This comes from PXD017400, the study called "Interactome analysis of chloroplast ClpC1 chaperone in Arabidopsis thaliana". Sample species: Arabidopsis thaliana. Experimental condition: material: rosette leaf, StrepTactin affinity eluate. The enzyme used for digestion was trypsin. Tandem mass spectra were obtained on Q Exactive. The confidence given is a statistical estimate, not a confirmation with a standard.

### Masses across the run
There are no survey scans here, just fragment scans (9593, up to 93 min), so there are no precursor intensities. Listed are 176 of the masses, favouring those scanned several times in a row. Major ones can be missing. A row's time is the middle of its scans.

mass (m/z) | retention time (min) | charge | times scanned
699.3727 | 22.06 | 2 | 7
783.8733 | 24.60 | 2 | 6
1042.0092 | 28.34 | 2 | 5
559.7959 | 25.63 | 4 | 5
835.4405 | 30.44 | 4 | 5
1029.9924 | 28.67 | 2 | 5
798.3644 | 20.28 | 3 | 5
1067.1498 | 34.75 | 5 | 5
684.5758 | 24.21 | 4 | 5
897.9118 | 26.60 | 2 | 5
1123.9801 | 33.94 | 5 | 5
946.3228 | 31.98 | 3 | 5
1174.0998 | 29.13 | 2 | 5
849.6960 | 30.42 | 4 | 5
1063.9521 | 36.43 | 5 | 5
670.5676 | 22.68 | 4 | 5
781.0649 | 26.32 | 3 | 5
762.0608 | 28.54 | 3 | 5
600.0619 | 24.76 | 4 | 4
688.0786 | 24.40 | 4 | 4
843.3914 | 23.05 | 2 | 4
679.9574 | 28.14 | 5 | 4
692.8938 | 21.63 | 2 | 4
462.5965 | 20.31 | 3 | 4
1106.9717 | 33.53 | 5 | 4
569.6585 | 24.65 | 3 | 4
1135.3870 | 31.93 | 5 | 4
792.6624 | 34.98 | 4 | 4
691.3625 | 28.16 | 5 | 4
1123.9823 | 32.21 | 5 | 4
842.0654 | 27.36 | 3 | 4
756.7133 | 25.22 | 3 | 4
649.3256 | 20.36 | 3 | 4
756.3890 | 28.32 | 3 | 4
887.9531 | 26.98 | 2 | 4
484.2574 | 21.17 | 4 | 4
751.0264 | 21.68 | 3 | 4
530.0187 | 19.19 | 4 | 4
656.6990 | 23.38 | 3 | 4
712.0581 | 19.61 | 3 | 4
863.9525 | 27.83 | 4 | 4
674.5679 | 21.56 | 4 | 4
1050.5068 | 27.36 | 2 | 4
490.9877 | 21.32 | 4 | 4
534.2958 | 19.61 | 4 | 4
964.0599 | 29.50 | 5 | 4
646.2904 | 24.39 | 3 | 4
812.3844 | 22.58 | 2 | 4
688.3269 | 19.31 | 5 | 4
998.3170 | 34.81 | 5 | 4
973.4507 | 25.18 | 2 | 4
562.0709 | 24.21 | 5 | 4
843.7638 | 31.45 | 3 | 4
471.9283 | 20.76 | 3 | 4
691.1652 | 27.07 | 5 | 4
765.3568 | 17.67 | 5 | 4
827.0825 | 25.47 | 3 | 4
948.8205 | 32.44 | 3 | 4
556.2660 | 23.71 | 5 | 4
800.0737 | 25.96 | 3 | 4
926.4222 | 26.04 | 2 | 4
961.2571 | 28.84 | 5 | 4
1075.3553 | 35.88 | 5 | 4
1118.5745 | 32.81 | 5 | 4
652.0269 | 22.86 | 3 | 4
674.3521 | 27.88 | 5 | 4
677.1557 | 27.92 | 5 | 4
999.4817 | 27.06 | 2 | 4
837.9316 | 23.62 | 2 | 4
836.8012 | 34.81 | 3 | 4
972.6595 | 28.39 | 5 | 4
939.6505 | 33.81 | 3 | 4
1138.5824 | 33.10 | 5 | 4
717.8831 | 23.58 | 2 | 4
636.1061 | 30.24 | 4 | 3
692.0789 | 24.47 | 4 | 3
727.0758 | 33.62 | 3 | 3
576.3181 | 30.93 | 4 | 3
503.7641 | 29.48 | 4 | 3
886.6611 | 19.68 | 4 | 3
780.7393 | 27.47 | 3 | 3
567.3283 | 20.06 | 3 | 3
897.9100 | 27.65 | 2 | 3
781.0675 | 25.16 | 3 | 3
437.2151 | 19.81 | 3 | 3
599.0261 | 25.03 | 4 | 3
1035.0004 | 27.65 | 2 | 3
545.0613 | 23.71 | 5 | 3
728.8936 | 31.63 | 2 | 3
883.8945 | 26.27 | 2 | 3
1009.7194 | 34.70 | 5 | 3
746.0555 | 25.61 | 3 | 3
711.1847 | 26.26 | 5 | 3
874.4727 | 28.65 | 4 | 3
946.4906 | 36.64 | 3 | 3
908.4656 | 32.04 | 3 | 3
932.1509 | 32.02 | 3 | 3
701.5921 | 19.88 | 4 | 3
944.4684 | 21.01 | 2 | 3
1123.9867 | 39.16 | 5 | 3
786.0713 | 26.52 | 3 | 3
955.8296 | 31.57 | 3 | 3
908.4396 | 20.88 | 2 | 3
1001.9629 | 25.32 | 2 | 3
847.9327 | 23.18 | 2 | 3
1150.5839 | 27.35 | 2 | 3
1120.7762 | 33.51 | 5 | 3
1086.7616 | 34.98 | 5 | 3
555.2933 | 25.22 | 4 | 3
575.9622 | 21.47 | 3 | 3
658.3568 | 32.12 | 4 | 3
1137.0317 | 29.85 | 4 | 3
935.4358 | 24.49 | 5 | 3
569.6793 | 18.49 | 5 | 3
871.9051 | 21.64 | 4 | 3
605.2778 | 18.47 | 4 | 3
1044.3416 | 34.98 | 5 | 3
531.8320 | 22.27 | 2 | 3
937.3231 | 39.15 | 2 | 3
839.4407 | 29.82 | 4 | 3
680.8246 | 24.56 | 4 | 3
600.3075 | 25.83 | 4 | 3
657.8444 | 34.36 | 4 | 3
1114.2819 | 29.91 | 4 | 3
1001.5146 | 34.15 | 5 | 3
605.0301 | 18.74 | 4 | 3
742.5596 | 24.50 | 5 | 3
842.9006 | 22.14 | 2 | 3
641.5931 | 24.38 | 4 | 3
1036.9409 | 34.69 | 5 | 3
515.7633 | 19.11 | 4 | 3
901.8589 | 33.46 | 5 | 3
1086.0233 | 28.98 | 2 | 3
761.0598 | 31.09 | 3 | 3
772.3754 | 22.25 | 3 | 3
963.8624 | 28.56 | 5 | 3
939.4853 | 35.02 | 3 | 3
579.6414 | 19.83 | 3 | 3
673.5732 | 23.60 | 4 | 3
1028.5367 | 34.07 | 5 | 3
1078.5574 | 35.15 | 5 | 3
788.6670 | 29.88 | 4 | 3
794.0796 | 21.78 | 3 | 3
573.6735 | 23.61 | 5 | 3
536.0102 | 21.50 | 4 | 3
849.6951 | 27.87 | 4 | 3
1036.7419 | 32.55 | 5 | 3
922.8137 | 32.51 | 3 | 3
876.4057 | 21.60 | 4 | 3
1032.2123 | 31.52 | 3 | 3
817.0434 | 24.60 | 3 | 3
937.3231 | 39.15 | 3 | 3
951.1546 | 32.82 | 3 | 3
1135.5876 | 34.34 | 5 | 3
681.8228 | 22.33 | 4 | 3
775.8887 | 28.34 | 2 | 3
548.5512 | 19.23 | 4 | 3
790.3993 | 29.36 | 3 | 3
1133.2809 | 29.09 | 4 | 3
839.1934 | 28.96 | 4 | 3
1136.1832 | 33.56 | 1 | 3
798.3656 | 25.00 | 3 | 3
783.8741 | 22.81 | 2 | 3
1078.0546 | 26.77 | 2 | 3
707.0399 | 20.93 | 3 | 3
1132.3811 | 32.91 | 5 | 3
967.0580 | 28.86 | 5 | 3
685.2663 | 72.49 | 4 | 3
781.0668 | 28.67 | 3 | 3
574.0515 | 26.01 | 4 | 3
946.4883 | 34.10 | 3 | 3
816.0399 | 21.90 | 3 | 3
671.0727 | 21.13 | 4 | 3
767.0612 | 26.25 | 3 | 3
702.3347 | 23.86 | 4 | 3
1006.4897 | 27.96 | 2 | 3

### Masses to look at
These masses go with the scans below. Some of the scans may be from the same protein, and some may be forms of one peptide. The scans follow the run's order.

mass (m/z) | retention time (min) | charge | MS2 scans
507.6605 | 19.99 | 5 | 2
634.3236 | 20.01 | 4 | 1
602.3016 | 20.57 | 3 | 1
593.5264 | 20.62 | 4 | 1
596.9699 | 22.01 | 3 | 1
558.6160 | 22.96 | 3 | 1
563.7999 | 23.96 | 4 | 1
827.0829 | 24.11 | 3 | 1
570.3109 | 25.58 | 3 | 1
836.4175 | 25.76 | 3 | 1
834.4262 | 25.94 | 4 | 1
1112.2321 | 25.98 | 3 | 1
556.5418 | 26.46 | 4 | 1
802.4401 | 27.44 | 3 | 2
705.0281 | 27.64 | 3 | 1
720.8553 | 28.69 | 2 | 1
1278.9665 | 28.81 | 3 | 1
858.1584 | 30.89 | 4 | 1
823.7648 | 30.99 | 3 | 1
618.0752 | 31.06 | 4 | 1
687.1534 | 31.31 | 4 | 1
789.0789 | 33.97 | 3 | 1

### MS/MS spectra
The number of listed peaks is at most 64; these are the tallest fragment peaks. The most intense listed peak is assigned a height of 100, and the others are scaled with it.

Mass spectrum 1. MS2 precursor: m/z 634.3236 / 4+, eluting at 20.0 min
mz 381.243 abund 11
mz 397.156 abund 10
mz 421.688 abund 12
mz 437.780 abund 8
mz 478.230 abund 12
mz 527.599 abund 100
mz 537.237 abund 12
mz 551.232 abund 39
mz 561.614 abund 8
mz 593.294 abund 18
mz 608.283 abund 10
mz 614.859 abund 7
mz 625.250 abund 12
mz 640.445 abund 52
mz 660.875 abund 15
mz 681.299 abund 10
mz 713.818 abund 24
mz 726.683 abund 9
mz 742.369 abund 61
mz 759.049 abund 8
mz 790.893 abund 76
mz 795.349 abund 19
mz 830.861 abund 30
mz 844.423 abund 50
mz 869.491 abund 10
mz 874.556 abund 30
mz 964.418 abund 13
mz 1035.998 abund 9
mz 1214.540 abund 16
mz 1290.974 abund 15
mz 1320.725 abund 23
Annotation:
- y8++, 437.780
- b10++, 551.232
- b5, 625.250
- y6, 640.445
- y12++, 660.875
- PDYAPH internal, 681.299
- b13++, 713.818
- y21+++, 759.049
- b14++, 795.349
- b15++, 830.861
- y8, 874.556
- b9, 964.418
- b11, 1214.540
- y12, 1320.725
Peptide: C[Carbamidomethyl]VHNNPQGGHLPDYAPHPAIVLK
Chance of being right: 90%

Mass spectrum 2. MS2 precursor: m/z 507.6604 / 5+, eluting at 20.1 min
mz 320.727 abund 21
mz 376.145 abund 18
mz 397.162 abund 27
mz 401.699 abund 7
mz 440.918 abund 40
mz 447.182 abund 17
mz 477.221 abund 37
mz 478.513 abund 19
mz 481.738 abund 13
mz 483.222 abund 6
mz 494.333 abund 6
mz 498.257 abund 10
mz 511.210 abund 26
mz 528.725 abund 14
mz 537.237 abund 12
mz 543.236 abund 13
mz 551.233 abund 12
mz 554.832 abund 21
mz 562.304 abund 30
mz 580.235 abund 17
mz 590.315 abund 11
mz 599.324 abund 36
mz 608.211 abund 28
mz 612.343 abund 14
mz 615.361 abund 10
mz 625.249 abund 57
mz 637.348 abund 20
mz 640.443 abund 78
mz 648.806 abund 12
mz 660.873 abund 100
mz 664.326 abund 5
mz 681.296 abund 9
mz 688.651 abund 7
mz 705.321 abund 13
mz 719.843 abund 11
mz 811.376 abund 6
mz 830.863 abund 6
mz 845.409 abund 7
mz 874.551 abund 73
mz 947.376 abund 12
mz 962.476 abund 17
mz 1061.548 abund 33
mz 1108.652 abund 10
The same neutral mass as scan 1, at another charge and at about the same time. The peaks in common include that scan's b5, b10++, b15++, y6, y8 and y12++.
Annotation:
- y6++, 320.727
- b3, 397.162
- y12+++, 440.918
- PQGGH internal, 477.221
- PAIVL internal, 494.333
- b4, 511.210
- b10++, 551.233
- y10++, 554.832
- y16+++, 562.304
- y11++, 612.343
- PHPAIV internal, 615.361
- b5, 625.249
- y18+++, 637.348
- y6, 640.443
- y12++, 660.873
- PDYAPH internal, 681.296
- b15++, 830.863
- y8, 874.551
- b9-NH3, 947.376
- y10, 1108.652
Peptide: C[Carbamidomethyl]VHNNPQGGHLPDYAPHPAIVLK
Chance of being right: 90%

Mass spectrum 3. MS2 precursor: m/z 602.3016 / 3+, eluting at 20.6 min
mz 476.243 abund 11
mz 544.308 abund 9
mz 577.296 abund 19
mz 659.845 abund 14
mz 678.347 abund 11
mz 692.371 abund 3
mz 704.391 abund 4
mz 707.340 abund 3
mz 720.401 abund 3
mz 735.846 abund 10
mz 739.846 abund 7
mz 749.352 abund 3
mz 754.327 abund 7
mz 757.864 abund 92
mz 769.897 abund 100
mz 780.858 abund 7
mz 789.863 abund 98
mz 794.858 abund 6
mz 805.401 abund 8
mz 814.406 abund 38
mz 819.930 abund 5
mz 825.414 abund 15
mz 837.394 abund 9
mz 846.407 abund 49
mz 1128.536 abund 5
Annotation:
- y4, 476.243
- y5, 577.296
- y6, 678.347
- b12-NH3++, 707.340
- y13-CH4SO++, 757.864
- y13-H2O++, 780.858
- y13++, 789.863
- y14-CH4SO++, 814.406
- y7, 825.414
- y14-H2O++, 837.394
- y14++, 846.407
- y10-CH4SO, 1128.536
Peptide: ILTERGYM[Oxidation]FTTTAER
Chance of being right: 90%

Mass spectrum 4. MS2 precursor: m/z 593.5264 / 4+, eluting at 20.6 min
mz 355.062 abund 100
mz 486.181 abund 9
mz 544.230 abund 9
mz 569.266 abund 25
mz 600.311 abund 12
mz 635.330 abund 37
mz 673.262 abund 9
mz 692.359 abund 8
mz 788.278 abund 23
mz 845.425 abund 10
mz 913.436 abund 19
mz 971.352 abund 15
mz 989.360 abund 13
Annotation:
- b9-H2O++, 486.181
- y5, 569.266
- y12++, 635.330
- b6, 673.262
- b7, 788.278
- y8, 913.436
- b9-H2O, 971.352
- b9, 989.360
Peptide: HFDGSEDNSLAATLSEKPSQTH
Chance of being right: 90%

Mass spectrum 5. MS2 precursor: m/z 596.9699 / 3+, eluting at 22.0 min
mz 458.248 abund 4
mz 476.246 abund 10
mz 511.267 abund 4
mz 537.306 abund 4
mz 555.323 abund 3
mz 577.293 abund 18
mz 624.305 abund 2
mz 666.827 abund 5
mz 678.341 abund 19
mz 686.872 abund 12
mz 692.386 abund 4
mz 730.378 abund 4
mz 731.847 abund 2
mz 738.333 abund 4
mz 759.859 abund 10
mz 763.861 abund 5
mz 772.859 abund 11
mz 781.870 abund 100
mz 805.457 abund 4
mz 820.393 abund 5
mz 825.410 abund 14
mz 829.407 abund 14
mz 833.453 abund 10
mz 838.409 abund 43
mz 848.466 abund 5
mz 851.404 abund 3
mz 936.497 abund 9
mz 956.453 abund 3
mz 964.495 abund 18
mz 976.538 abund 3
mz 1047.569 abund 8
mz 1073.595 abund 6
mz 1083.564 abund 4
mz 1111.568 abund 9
Relative to scan 3, the neutral mass is about 16.00 Da lighter. Recurring here: scan 3's y4, y5, y6 and y7. Shifted by that mass, divided by the ion's charge: that scan's y13++ to 781.870, y14++ to 838.409.
Annotation:
- y4, 476.246
- y5, 577.293
- y11++, 666.827
- y6, 678.341
- y13-H2O++, 772.859
- y13++, 781.870
- a7, 805.457
- y7, 825.410
- y14-H2O++, 829.407
- b7, 833.453
- y14++, 838.409
- a8, 936.497
- y8, 956.453
- b8, 964.495
- a9, 1083.564
- b9, 1111.568
Peptide: ILTERGYMFTTTAER
Chance of being right: 99%
Probably co-isolated: VLVNIEQQSPDIAQGVHGHLTK, charge 4, m/z 596.57; its peaks: y5 555.323, y6 692.386, y9 976.538, y10 1047.569

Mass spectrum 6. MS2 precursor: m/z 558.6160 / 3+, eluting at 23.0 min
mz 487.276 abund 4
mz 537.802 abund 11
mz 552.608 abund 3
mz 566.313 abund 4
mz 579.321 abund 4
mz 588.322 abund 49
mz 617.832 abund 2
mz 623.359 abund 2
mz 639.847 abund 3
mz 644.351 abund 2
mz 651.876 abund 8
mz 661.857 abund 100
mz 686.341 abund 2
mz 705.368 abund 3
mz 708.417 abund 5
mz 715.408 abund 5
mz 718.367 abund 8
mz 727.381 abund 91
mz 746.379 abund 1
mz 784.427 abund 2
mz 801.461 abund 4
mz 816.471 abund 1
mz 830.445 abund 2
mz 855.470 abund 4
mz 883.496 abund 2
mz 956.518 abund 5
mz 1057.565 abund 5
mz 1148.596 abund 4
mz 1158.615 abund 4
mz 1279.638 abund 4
Annotation:
- y8++, 487.276
- y9++, 537.802
- p-H2O+++, 552.608
- y10-H2O++, 579.321
- y10++, 588.322
- y11++, 661.857
- y12-H2O++, 718.367
- y12++, 727.381
- y6-NH3, 784.427
- y6, 801.461
- y7-NH3, 855.470
- y8-NH3, 956.518
- y9-NH3, 1057.565
- y10-NH3, 1158.615
Peptide: GYMFTTTAEREIVR
Chance of being right: 90%

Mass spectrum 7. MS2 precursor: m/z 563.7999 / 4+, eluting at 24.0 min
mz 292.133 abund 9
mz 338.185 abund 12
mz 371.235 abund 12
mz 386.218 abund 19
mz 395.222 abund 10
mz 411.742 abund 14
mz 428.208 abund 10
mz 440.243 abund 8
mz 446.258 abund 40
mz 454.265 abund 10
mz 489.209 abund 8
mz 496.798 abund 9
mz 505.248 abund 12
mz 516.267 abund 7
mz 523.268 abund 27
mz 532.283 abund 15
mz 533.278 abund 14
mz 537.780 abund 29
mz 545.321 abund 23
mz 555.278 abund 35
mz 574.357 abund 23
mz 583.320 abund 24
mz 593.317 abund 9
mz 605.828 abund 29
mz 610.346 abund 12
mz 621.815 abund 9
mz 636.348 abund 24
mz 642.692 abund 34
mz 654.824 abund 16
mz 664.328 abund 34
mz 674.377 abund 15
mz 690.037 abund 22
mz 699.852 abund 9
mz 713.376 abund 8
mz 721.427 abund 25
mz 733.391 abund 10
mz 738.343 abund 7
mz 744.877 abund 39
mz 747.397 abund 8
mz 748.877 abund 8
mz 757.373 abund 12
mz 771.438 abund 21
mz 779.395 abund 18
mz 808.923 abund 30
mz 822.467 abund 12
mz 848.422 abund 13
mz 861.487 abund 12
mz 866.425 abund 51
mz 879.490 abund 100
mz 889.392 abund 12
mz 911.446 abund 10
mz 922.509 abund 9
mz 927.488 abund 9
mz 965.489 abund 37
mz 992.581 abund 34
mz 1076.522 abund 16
Annotation:
- SHL internal, 338.185
- y7++, 411.742
- y8++, 440.243
- y4, 446.258
- y9++, 496.798
- b5-H2O, 505.248
- b5, 523.268
- y5, 574.357
- y11++, 605.828
- b6, 636.348
- y12-NH3++, 654.824
- y19+++, 713.376
- y6, 721.427
- y13++, 744.877
- b14-H2O++, 757.373
- y14++, 808.923
- y7, 822.467
- y8-H2O, 861.487
- y8, 879.490
- b8, 927.488
- y9, 992.581
Peptide: NASHLLKYDSMLGTFKAEVK
Chance of being right: 99%

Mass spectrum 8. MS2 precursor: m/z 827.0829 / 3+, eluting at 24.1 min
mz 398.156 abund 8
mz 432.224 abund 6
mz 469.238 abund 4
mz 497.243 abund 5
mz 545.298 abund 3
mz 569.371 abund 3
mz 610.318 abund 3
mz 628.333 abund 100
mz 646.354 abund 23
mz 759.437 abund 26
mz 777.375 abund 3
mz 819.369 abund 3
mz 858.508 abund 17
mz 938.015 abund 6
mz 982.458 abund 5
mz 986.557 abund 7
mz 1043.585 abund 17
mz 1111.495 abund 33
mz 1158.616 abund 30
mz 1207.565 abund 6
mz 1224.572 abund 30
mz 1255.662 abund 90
Annotation:
- y4, 432.224
- y5, 545.298
- PDGQVI internal, 610.318
- y12++, 628.333
- y6, 646.354
- y7, 759.437
- b8, 819.369
- y8, 858.508
- b9, 982.458
- y9, 986.557
- y10, 1043.585
- b10, 1111.495
- y11, 1158.616
- b11-NH3, 1207.565
- b11, 1224.572
- y12, 1255.662
Peptide: SSSSVEKNYELPDGQVITIGAER
Chance of being right: 99%

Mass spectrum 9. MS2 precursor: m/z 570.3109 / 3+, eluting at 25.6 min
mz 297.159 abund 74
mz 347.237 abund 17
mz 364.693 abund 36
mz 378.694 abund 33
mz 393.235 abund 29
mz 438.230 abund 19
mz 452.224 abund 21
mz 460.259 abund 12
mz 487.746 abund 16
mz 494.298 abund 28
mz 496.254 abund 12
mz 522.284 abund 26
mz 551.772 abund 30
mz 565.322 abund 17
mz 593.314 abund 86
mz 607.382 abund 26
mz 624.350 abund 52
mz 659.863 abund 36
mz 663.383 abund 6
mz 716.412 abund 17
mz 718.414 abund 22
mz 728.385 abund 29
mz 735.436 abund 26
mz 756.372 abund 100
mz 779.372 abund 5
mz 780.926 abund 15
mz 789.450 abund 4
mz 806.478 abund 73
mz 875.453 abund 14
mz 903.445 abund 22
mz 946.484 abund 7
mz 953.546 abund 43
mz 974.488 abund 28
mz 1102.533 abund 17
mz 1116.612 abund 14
Annotation:
- b5++, 297.159
- b6++, 378.694
- b3, 393.235
- b7++, 452.224
- FAQL internal, 460.259
- b8++, 487.746
- y4, 494.298
- b4, 522.284
- b9++, 551.772
- a5, 565.322
- b5, 593.314
- y5, 607.382
- y6-NH3, 718.414
- a6, 728.385
- y6, 735.436
- b6, 756.372
- y7-NH3, 789.450
- y7, 806.478
- a7, 875.453
- b7, 903.445
- a8, 946.484
- y8, 953.546
- b8, 974.488
- b9, 1102.533
- y9, 1116.612
Peptide: RVHEAYFAQLFLSK
Chance of being right: 99%

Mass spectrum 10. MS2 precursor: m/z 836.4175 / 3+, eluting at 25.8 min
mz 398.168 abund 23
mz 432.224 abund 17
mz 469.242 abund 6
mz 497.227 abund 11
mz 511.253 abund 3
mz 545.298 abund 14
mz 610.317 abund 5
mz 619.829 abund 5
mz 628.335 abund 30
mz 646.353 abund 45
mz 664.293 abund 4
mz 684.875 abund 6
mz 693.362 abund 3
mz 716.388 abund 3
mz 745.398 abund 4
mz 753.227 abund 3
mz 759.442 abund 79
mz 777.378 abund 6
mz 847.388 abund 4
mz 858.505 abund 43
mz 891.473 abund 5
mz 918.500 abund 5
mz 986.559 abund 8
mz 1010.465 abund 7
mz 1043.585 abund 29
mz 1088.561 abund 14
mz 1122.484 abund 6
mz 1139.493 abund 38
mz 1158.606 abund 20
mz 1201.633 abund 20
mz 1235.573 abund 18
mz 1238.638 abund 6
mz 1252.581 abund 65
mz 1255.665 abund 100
Against scan 8, the neutral mass is about 28.00 Da heavier. The peaks in common include that scan's y6, y7, y8, y9, y10, y11, y12 and y12++. Moved by the same mass: that scan's b8 to 847.388, b10 to 1139.493, b11 to 1252.581.
Annotation:
- PDGQ internal, 398.168
- y4, 432.224
- y5, 545.298
- PDGQVI internal, 610.317
- y12-NH3++, 619.829
- y12++, 628.335
- y6, 646.353
- y13++, 684.875
- y7, 759.442
- b8, 847.388
- y8, 858.505
- y9, 986.559
- y10, 1043.585
- b10, 1139.493
- y11, 1158.606
- y12-NH3, 1238.638
- b11, 1252.581
- y12, 1255.665
Peptide: [Formyl]-SSSSVEKNYELPDGQVITIGAER
Chance of being right: 80%

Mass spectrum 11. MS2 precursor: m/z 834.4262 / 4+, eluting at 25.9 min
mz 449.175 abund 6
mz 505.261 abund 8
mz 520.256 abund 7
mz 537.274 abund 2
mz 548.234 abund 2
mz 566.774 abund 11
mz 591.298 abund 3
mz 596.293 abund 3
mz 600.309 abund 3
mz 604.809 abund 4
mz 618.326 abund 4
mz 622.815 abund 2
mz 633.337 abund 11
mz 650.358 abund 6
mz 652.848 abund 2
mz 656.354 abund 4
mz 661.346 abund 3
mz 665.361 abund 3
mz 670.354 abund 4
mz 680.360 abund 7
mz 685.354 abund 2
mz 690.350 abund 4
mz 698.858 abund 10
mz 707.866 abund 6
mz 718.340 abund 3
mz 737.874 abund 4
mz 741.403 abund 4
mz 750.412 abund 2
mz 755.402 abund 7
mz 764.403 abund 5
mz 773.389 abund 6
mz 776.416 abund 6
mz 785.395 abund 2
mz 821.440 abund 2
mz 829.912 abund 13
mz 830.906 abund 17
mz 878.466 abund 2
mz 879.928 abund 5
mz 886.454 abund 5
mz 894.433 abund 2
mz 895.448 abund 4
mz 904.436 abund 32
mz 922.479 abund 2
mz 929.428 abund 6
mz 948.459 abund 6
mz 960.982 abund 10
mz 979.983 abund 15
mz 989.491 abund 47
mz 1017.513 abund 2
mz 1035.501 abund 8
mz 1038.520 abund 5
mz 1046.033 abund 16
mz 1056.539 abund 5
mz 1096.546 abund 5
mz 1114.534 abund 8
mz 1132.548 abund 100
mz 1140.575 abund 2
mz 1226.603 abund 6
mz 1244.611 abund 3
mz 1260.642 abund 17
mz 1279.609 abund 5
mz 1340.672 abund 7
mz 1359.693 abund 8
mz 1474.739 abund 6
Annotation:
- y5, 505.261
- b5-NH3, 520.256
- b5, 537.274
- y12++, 566.774
- b11++, 622.815
- b6-NH3, 633.337
- b6, 650.358
- b12-H2O++, 670.354
- y14++, 680.360
- b13-H2O++, 698.858
- b13++, 707.866
- y15++, 737.874
- b14-H2O++, 755.402
- b14++, 764.403
- y16++, 773.389
- y8, 776.416
- p-H2O++++, 829.912
- y17++, 830.906
- b16-H2O++, 886.454
- b16++, 895.448
- y18++, 904.436
- b17-NH3++, 922.479
- y10, 948.459
- y19++, 960.982
- b18-NH3++, 979.983
- y20++, 989.491
- y11, 1035.501
- b9-H2O, 1038.520
- y21++, 1046.033
- b9, 1056.539
- y22++, 1096.546
- y12-H2O, 1114.534
- y12, 1132.548
- b11-H2O, 1226.603
- b11, 1244.611
- y13, 1260.642
- b12-NH3, 1340.672
- y14, 1359.693
- y15, 1474.739
Peptide: QASHLLKYDSTLGIFDADVKPSGDSALSVDGK
Chance of being right: 99%

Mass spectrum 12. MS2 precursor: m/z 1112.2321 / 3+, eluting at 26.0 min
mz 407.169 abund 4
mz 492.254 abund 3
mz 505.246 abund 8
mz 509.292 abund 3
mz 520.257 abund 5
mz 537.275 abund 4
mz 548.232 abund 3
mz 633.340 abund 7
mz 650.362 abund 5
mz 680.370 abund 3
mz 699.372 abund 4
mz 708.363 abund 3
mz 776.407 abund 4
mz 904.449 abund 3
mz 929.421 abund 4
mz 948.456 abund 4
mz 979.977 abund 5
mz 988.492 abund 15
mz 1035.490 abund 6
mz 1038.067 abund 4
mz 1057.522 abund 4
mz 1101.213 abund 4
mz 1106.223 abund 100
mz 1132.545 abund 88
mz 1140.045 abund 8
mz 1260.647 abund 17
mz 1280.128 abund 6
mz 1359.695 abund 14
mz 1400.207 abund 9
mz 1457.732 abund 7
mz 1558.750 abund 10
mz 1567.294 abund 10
The same neutral mass as scan 11, in a different charge state and at about the same time. Shared peaks include that scan's y8, y10, y11, y12, y13, y14, y14++ and y18++.
Annotation:
- b4-NH3, 407.169
- b5-NH3, 520.257
- b5, 537.275
- b6-NH3, 633.340
- b6, 650.362
- y14++, 680.370
- y8, 776.407
- y18++, 904.449
- y10, 948.456
- b18-NH3++, 979.977
- b18++, 988.492
- y11, 1035.490
- p-H2O+++, 1106.223
- y12, 1132.545
- y13, 1260.647
- b24++, 1280.128
- y14, 1359.695
- y15-NH3, 1457.732
Peptide: QASHLLKYDSTLGIFDADVKPSGDSALSVDGK
Chance of being right: 90%

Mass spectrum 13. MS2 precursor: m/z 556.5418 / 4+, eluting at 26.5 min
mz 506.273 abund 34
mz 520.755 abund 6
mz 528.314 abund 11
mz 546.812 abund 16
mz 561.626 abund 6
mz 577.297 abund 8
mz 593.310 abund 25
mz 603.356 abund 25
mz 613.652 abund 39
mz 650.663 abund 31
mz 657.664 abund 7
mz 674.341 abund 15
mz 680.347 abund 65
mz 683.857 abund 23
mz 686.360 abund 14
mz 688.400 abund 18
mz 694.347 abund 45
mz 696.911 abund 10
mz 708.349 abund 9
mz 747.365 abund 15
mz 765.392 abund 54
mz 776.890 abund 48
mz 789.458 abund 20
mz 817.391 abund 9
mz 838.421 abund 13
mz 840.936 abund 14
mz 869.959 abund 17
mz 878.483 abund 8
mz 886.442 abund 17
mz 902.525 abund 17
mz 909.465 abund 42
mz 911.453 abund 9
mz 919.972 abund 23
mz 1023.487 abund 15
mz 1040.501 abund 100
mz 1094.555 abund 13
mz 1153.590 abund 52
Annotation:
- y8++, 520.755
- y9++, 577.297
- y15+++, 613.652
- y17+++, 680.347
- y11++, 683.857
- y12++, 776.890
- y6, 838.421
- y13++, 840.936
- y7, 909.465
- y15-NH3++, 911.453
- y15++, 919.972
- y8-NH3, 1023.487
- y8, 1040.501
- y9, 1153.590
Peptide: ALAETGKWNVIMAC[Carbamidomethyl]RDFLK
Chance of being right: 99%

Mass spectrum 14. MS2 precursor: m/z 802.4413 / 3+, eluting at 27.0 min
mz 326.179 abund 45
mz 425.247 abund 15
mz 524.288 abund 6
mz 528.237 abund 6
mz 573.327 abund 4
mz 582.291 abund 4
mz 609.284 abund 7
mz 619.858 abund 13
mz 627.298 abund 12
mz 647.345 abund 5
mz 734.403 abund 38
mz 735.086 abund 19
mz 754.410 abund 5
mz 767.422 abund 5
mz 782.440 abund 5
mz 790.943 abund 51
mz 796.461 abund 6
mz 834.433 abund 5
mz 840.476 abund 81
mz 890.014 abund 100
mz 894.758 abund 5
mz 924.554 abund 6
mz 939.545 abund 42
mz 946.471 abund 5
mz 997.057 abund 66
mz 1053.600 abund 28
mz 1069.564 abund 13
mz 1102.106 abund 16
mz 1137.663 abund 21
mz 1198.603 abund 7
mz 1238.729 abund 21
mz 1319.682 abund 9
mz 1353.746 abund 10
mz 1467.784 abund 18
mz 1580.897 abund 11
Annotation:
- b5, 528.237
- b6-H2O, 609.284
- y12++, 619.858
- b6, 627.298
- y14++, 734.403
- y21+++, 735.086
- y15-NH3++, 782.440
- y15++, 790.943
- y7, 796.461
- y16++, 840.476
- y17++, 890.014
- y8, 924.554
- y18++, 939.545
- y19++, 997.057
- y20++, 1053.600
- y21++, 1102.106
- y11, 1137.663
- y12, 1238.729
- y13, 1353.746
- y14, 1467.784
- y15, 1580.897
Peptide: DSPLDVVVINDTGGVKQASHLLK
Chance of being right: 99%

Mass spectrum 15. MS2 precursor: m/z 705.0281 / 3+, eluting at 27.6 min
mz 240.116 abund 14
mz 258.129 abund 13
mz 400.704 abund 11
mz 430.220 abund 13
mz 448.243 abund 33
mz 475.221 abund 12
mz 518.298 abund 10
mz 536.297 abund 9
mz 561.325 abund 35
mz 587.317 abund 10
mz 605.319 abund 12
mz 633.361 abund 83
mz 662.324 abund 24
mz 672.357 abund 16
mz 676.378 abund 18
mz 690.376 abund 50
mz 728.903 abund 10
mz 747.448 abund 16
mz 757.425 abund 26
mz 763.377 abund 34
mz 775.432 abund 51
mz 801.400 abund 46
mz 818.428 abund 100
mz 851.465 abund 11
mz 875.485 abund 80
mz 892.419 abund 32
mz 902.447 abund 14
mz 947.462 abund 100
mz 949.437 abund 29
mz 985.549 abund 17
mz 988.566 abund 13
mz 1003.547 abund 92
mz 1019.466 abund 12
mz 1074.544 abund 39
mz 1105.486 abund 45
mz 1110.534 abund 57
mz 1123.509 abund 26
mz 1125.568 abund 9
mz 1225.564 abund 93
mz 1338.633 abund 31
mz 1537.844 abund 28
Annotation:
- y7-H2O++, 400.704
- y4, 448.243
- y5, 561.325
- b5-H2O, 587.317
- b5, 605.319
- y6-H2O, 672.357
- y6, 690.376
- b7-H2O, 757.425
- b7, 775.432
- y7-NH3, 801.400
- y7, 818.428
- y8, 947.462
- b9-H2O, 985.549
- b9, 1003.547
- y9, 1110.534
- y10, 1225.564
- y11, 1338.633
Peptide: EKLAYVALDYEQELETAK
Chance of being right: 99%

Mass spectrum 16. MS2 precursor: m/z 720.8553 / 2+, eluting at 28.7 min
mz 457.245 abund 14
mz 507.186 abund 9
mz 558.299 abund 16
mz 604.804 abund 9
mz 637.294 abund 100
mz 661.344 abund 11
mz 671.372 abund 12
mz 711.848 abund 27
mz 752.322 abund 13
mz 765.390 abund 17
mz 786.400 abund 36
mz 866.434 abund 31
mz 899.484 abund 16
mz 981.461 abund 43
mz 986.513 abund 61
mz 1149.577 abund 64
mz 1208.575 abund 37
Annotation:
- y3, 457.245
- b5-H2O, 637.294
- y5, 671.372
- p-H2O++, 711.848
- b6-H2O, 752.322
- y6, 786.400
- y7, 899.484
- y8, 986.513
- y9, 1149.577
Peptide: QYYSLDITYFK
Chance of being right: 99%

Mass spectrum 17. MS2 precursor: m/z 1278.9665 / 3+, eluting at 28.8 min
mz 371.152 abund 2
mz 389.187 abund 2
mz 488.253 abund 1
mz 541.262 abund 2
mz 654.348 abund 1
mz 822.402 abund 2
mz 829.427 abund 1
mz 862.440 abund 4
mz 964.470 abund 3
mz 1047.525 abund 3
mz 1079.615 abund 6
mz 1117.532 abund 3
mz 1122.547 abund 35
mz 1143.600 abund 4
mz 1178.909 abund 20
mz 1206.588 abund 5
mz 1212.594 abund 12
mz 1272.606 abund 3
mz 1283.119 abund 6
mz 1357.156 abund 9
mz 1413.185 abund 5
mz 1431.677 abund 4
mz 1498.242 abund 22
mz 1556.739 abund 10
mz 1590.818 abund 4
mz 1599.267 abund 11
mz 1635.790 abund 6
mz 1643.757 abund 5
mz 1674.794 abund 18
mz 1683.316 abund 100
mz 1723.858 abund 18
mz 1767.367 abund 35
Annotation:
- PASDGL internal, 541.262
- b9-H2O, 822.402
- y15++, 862.440
- b20-H2O++, 1047.525
- y9, 1079.615
- y22++, 1283.119
- y24++, 1413.185
- y26++, 1498.242
- y28++, 1599.267
- y30-NH3++, 1674.794
- y30++, 1683.316
- y15, 1723.858
- y32++, 1767.367
Peptide: ISTPAPASDGLLFTEQDRPN[Deamidated]GQAC[Carbamidomethyl]LDTKEFNILSK
Chance of being right: 60%

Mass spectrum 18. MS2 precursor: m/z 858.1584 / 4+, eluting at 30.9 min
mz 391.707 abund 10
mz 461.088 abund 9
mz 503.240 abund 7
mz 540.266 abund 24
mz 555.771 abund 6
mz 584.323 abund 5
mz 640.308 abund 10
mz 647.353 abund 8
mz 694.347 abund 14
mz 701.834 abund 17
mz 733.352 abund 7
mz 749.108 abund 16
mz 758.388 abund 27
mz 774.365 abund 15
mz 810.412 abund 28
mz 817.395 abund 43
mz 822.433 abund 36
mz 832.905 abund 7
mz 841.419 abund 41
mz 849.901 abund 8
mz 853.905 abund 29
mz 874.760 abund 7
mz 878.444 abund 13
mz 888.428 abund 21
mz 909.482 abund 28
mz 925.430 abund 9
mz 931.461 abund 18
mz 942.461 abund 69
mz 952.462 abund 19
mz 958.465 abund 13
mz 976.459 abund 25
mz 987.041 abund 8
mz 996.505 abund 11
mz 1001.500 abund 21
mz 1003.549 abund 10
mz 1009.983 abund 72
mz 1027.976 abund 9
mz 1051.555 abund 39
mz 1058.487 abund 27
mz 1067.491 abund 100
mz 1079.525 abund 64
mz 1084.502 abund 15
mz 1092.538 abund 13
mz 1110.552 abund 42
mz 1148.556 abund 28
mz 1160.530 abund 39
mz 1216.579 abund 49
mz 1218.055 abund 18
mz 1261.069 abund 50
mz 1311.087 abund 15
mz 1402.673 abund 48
Annotation:
- y8++, 540.266
- b5, 640.308
- PIEHGI internal, 647.353
- y5, 694.347
- y10++, 701.834
- b7, 810.412
- y26++++, 817.395
- y12++, 822.433
- y6, 841.419
- p-NH3++++, 853.905
- b8, 909.482
- y7-NH3, 925.430
- y7, 942.461
- y14++, 952.462
- y23+++, 976.459
- b9, 996.505
- y15++, 1009.983
- y16-H2O++, 1058.487
- y16++, 1067.491
- y8, 1079.525
- b10-H2O, 1092.538
- b10, 1110.552
- y17++, 1160.530
- y9, 1216.579
- y19++, 1261.069
- y10, 1402.673
Peptide: YPIEHGIVSNWDDMEKIWHHTFYNELR
Chance of being right: 99%

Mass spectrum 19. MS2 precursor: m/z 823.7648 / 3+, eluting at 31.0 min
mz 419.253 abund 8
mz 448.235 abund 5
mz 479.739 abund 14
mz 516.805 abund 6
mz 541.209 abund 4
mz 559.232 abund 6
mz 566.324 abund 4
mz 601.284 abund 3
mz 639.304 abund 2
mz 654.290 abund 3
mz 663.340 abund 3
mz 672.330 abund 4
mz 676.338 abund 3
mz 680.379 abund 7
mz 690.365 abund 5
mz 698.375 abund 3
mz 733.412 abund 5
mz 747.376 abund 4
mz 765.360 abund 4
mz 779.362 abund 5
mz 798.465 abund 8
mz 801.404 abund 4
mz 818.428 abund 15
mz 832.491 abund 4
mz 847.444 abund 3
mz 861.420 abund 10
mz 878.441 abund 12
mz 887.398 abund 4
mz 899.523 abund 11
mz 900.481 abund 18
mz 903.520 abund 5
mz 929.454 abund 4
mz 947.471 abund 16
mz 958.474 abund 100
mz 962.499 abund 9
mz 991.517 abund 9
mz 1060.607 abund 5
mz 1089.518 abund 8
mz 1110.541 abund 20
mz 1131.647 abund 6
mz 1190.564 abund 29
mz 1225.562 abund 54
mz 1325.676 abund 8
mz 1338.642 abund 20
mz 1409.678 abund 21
Relative to scan 15, this peptide measures about 356.21 Da heavier. The peaks in common include that scan's y4, y6, y7, y8, y9, y10 and y11. Shifted by that mass: scan 15's b7 to 1131.647 (b10 here).
Annotation:
- y4, 448.235
- b10++, 566.324
- b12++, 680.379
- y6, 690.365
- b7, 798.465
- y7-NH3, 801.404
- y7, 818.428
- y8-H2O, 929.454
- y8, 947.471
- b9, 1060.607
- y9, 1110.541
- b10, 1131.647
- y10, 1225.562
- y11, 1338.642
- y12, 1409.678
Peptide: DIKEKLAYVALDYEQELETAK
Chance of being right: 90%
Probably co-isolated: SAAEEALQSFSGVTMPNAEQPFR, charge 3, m/z 823.06; its peaks: b6 559.232, y5 676.338, y6 747.376, y7 861.420, y8 958.474, y9 1089.518, y10 1190.564

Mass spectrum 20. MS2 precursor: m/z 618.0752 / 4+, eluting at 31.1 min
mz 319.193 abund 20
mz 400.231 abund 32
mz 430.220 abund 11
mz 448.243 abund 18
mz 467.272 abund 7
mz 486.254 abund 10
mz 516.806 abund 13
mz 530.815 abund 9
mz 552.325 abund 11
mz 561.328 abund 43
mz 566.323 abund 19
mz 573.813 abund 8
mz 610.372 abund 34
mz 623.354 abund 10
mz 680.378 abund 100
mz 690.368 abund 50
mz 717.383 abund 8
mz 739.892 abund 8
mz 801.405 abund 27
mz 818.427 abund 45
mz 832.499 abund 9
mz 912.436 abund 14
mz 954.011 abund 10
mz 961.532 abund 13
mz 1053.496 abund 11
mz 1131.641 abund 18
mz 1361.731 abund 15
The same neutral mass as scan 19, in a different charge state and at about the same time. Recurring here: scan 19's b10, b10++, b12++, y4, y6 and y7.
Annotation:
- y3, 319.193
- y4, 448.243
- b4, 486.254
- b9++, 530.815
- y5, 561.328
- b10++, 566.323
- b12++, 680.378
- y6, 690.368
- y7-NH3, 801.405
- y7, 818.427
- b8, 961.532
- b10, 1131.641
Peptide: DIKEKLAYVALDYEQELETAK
Chance of being right: 99%

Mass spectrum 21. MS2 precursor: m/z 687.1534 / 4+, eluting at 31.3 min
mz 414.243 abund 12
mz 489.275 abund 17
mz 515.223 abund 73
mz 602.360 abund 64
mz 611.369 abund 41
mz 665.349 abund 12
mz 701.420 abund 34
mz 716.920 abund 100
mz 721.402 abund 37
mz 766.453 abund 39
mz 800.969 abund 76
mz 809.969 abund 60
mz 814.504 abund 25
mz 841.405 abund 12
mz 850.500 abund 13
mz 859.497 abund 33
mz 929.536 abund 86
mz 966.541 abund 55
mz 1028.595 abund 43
Annotation:
- y4, 489.275
- y5, 602.360
- b12++, 611.369
- y6, 701.420
- b14++, 716.920
- b15++, 766.453
- b16-H2O++, 800.969
- b16++, 809.969
- y7, 814.504
- b17-H2O++, 850.500
- b17++, 859.497
- y8, 929.536
- b19++, 966.541
- y9, 1028.595
Peptide: GKLN[Deamidated]GIALRVPTPNVSVVDLVINVEK
Chance of being right: 80%

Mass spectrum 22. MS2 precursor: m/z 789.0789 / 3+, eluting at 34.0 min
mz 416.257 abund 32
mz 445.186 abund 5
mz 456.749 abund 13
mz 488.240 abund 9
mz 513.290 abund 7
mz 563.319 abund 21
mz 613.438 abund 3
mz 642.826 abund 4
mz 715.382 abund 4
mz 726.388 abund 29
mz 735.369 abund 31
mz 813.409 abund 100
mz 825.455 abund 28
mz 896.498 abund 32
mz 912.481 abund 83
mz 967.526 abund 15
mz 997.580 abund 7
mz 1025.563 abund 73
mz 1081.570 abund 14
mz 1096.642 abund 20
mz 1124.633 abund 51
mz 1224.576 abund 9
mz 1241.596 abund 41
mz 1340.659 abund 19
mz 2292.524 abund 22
Annotation:
- y4, 416.257
- VC[Carbamidomethyl]NA internal, 445.186
- b8++, 456.749
- b4, 488.240
- b9++, 513.290
- y5, 563.319
- b11++, 642.826
- y6, 726.388
- b13++, 735.369
- b7, 813.409
- y7, 825.455
- y8, 896.498
- b8, 912.481
- y9, 967.526
- b9, 1025.563
- y10, 1081.570
- a10, 1096.642
- b10, 1124.633
- y11-NH3, 1224.576
- y11, 1241.596
- y12, 1340.659
Peptide: RTETPLDVLVC[Carbamidomethyl]NAAVYFPTAK
Chance of being right: 99%

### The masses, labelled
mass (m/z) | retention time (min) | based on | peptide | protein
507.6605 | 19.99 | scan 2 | C[Carbamidomethyl]VHNNPQGGHLPDYAPHPAIVLK | BBD1
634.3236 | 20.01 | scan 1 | C[Carbamidomethyl]VHNNPQGGHLPDYAPHPAIVLK | BBD1
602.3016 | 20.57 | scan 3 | ILTERGYM[Oxidation]FTTTAER | ACT7 (or a close relative)
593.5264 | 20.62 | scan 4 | HFDGSEDNSLAATLSEKPSQTH | RHM1
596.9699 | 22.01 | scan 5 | ILTERGYMFTTTAER | ACT7 (or a close relative)
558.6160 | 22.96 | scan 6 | GYMFTTTAEREIVR | ACT7 (or a close relative)
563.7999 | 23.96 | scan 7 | NASHLLKYDSMLGTFKAEVK | GAPB
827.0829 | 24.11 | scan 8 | SSSSVEKNYELPDGQVITIGAER | ACT7
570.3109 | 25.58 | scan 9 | RVHEAYFAQLFLSK | BBD1
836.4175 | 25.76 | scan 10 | [Formyl]-SSSSVEKNYELPDGQVITIGAER (uncertain) | ACT7, if the peptide is right
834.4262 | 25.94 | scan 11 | QASHLLKYDSTLGIFDADVKPSGDSALSVDGK | GAPA2
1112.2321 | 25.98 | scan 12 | QASHLLKYDSTLGIFDADVKPSGDSALSVDGK | GAPA2
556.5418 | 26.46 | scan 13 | ALAETGKWNVIMAC[Carbamidomethyl]RDFLK | PORB
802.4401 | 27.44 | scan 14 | DSPLDVVVINDTGGVKQASHLLK | GAPA2
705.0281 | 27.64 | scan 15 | EKLAYVALDYEQELETAK | ACT7
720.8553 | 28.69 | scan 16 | QYYSLDITYFK | CSN5A
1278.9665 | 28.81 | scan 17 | ISTPAPASDGLLFTEQDRPN[Deamidated]GQAC[Carbamidomethyl]LDTKEFNILSK (uncertain) | BBD1, if the peptide is right
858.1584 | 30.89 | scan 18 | YPIEHGIVSNWDDMEKIWHHTFYNELR | ACT7 (or a close relative)
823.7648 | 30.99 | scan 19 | DIKEKLAYVALDYEQELETAK | ACT7
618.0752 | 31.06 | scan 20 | DIKEKLAYVALDYEQELETAK | ACT7
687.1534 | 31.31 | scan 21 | GKLN[Deamidated]GIALRVPTPNVSVVDLVINVEK (uncertain) | GAPB, if the peptide is right
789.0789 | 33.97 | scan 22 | RTETPLDVLVC[Carbamidomethyl]NAAVYFPTAK | PORB

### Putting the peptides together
- Scans 1, 2 and 9: 2 peptides of Bifunctional nuclease 1 (BBD1, Q9FWS6). These scans cover residues 117-139 and 197-210 of its 325 residues. Scan 17 may belong here too.
- Scans 3, 5, 6, 8, 15, 18, 19 and 20: 6 peptides of Actin-7 (ACT7, P53492). These scans cover residues 71-97 and 194-256 of its 377 residues. 3 of the peptides could also come from a close relative. Scan 10 may belong here too.
- Scans 11, 12 and 14: 2 peptides of Glyceraldehyde-3-phosphate dehydrogenase GAPA2, chloroplastic (GAPA2, Q9LPW0). These scans cover residues 88-135 of its 399 residues.
- Scans 13 and 22: 2 peptides of Protochlorophyllide reductase B, chloroplastic (PORB, P21218). These scans cover residues 107-125 and 162-182 of its 401 residues.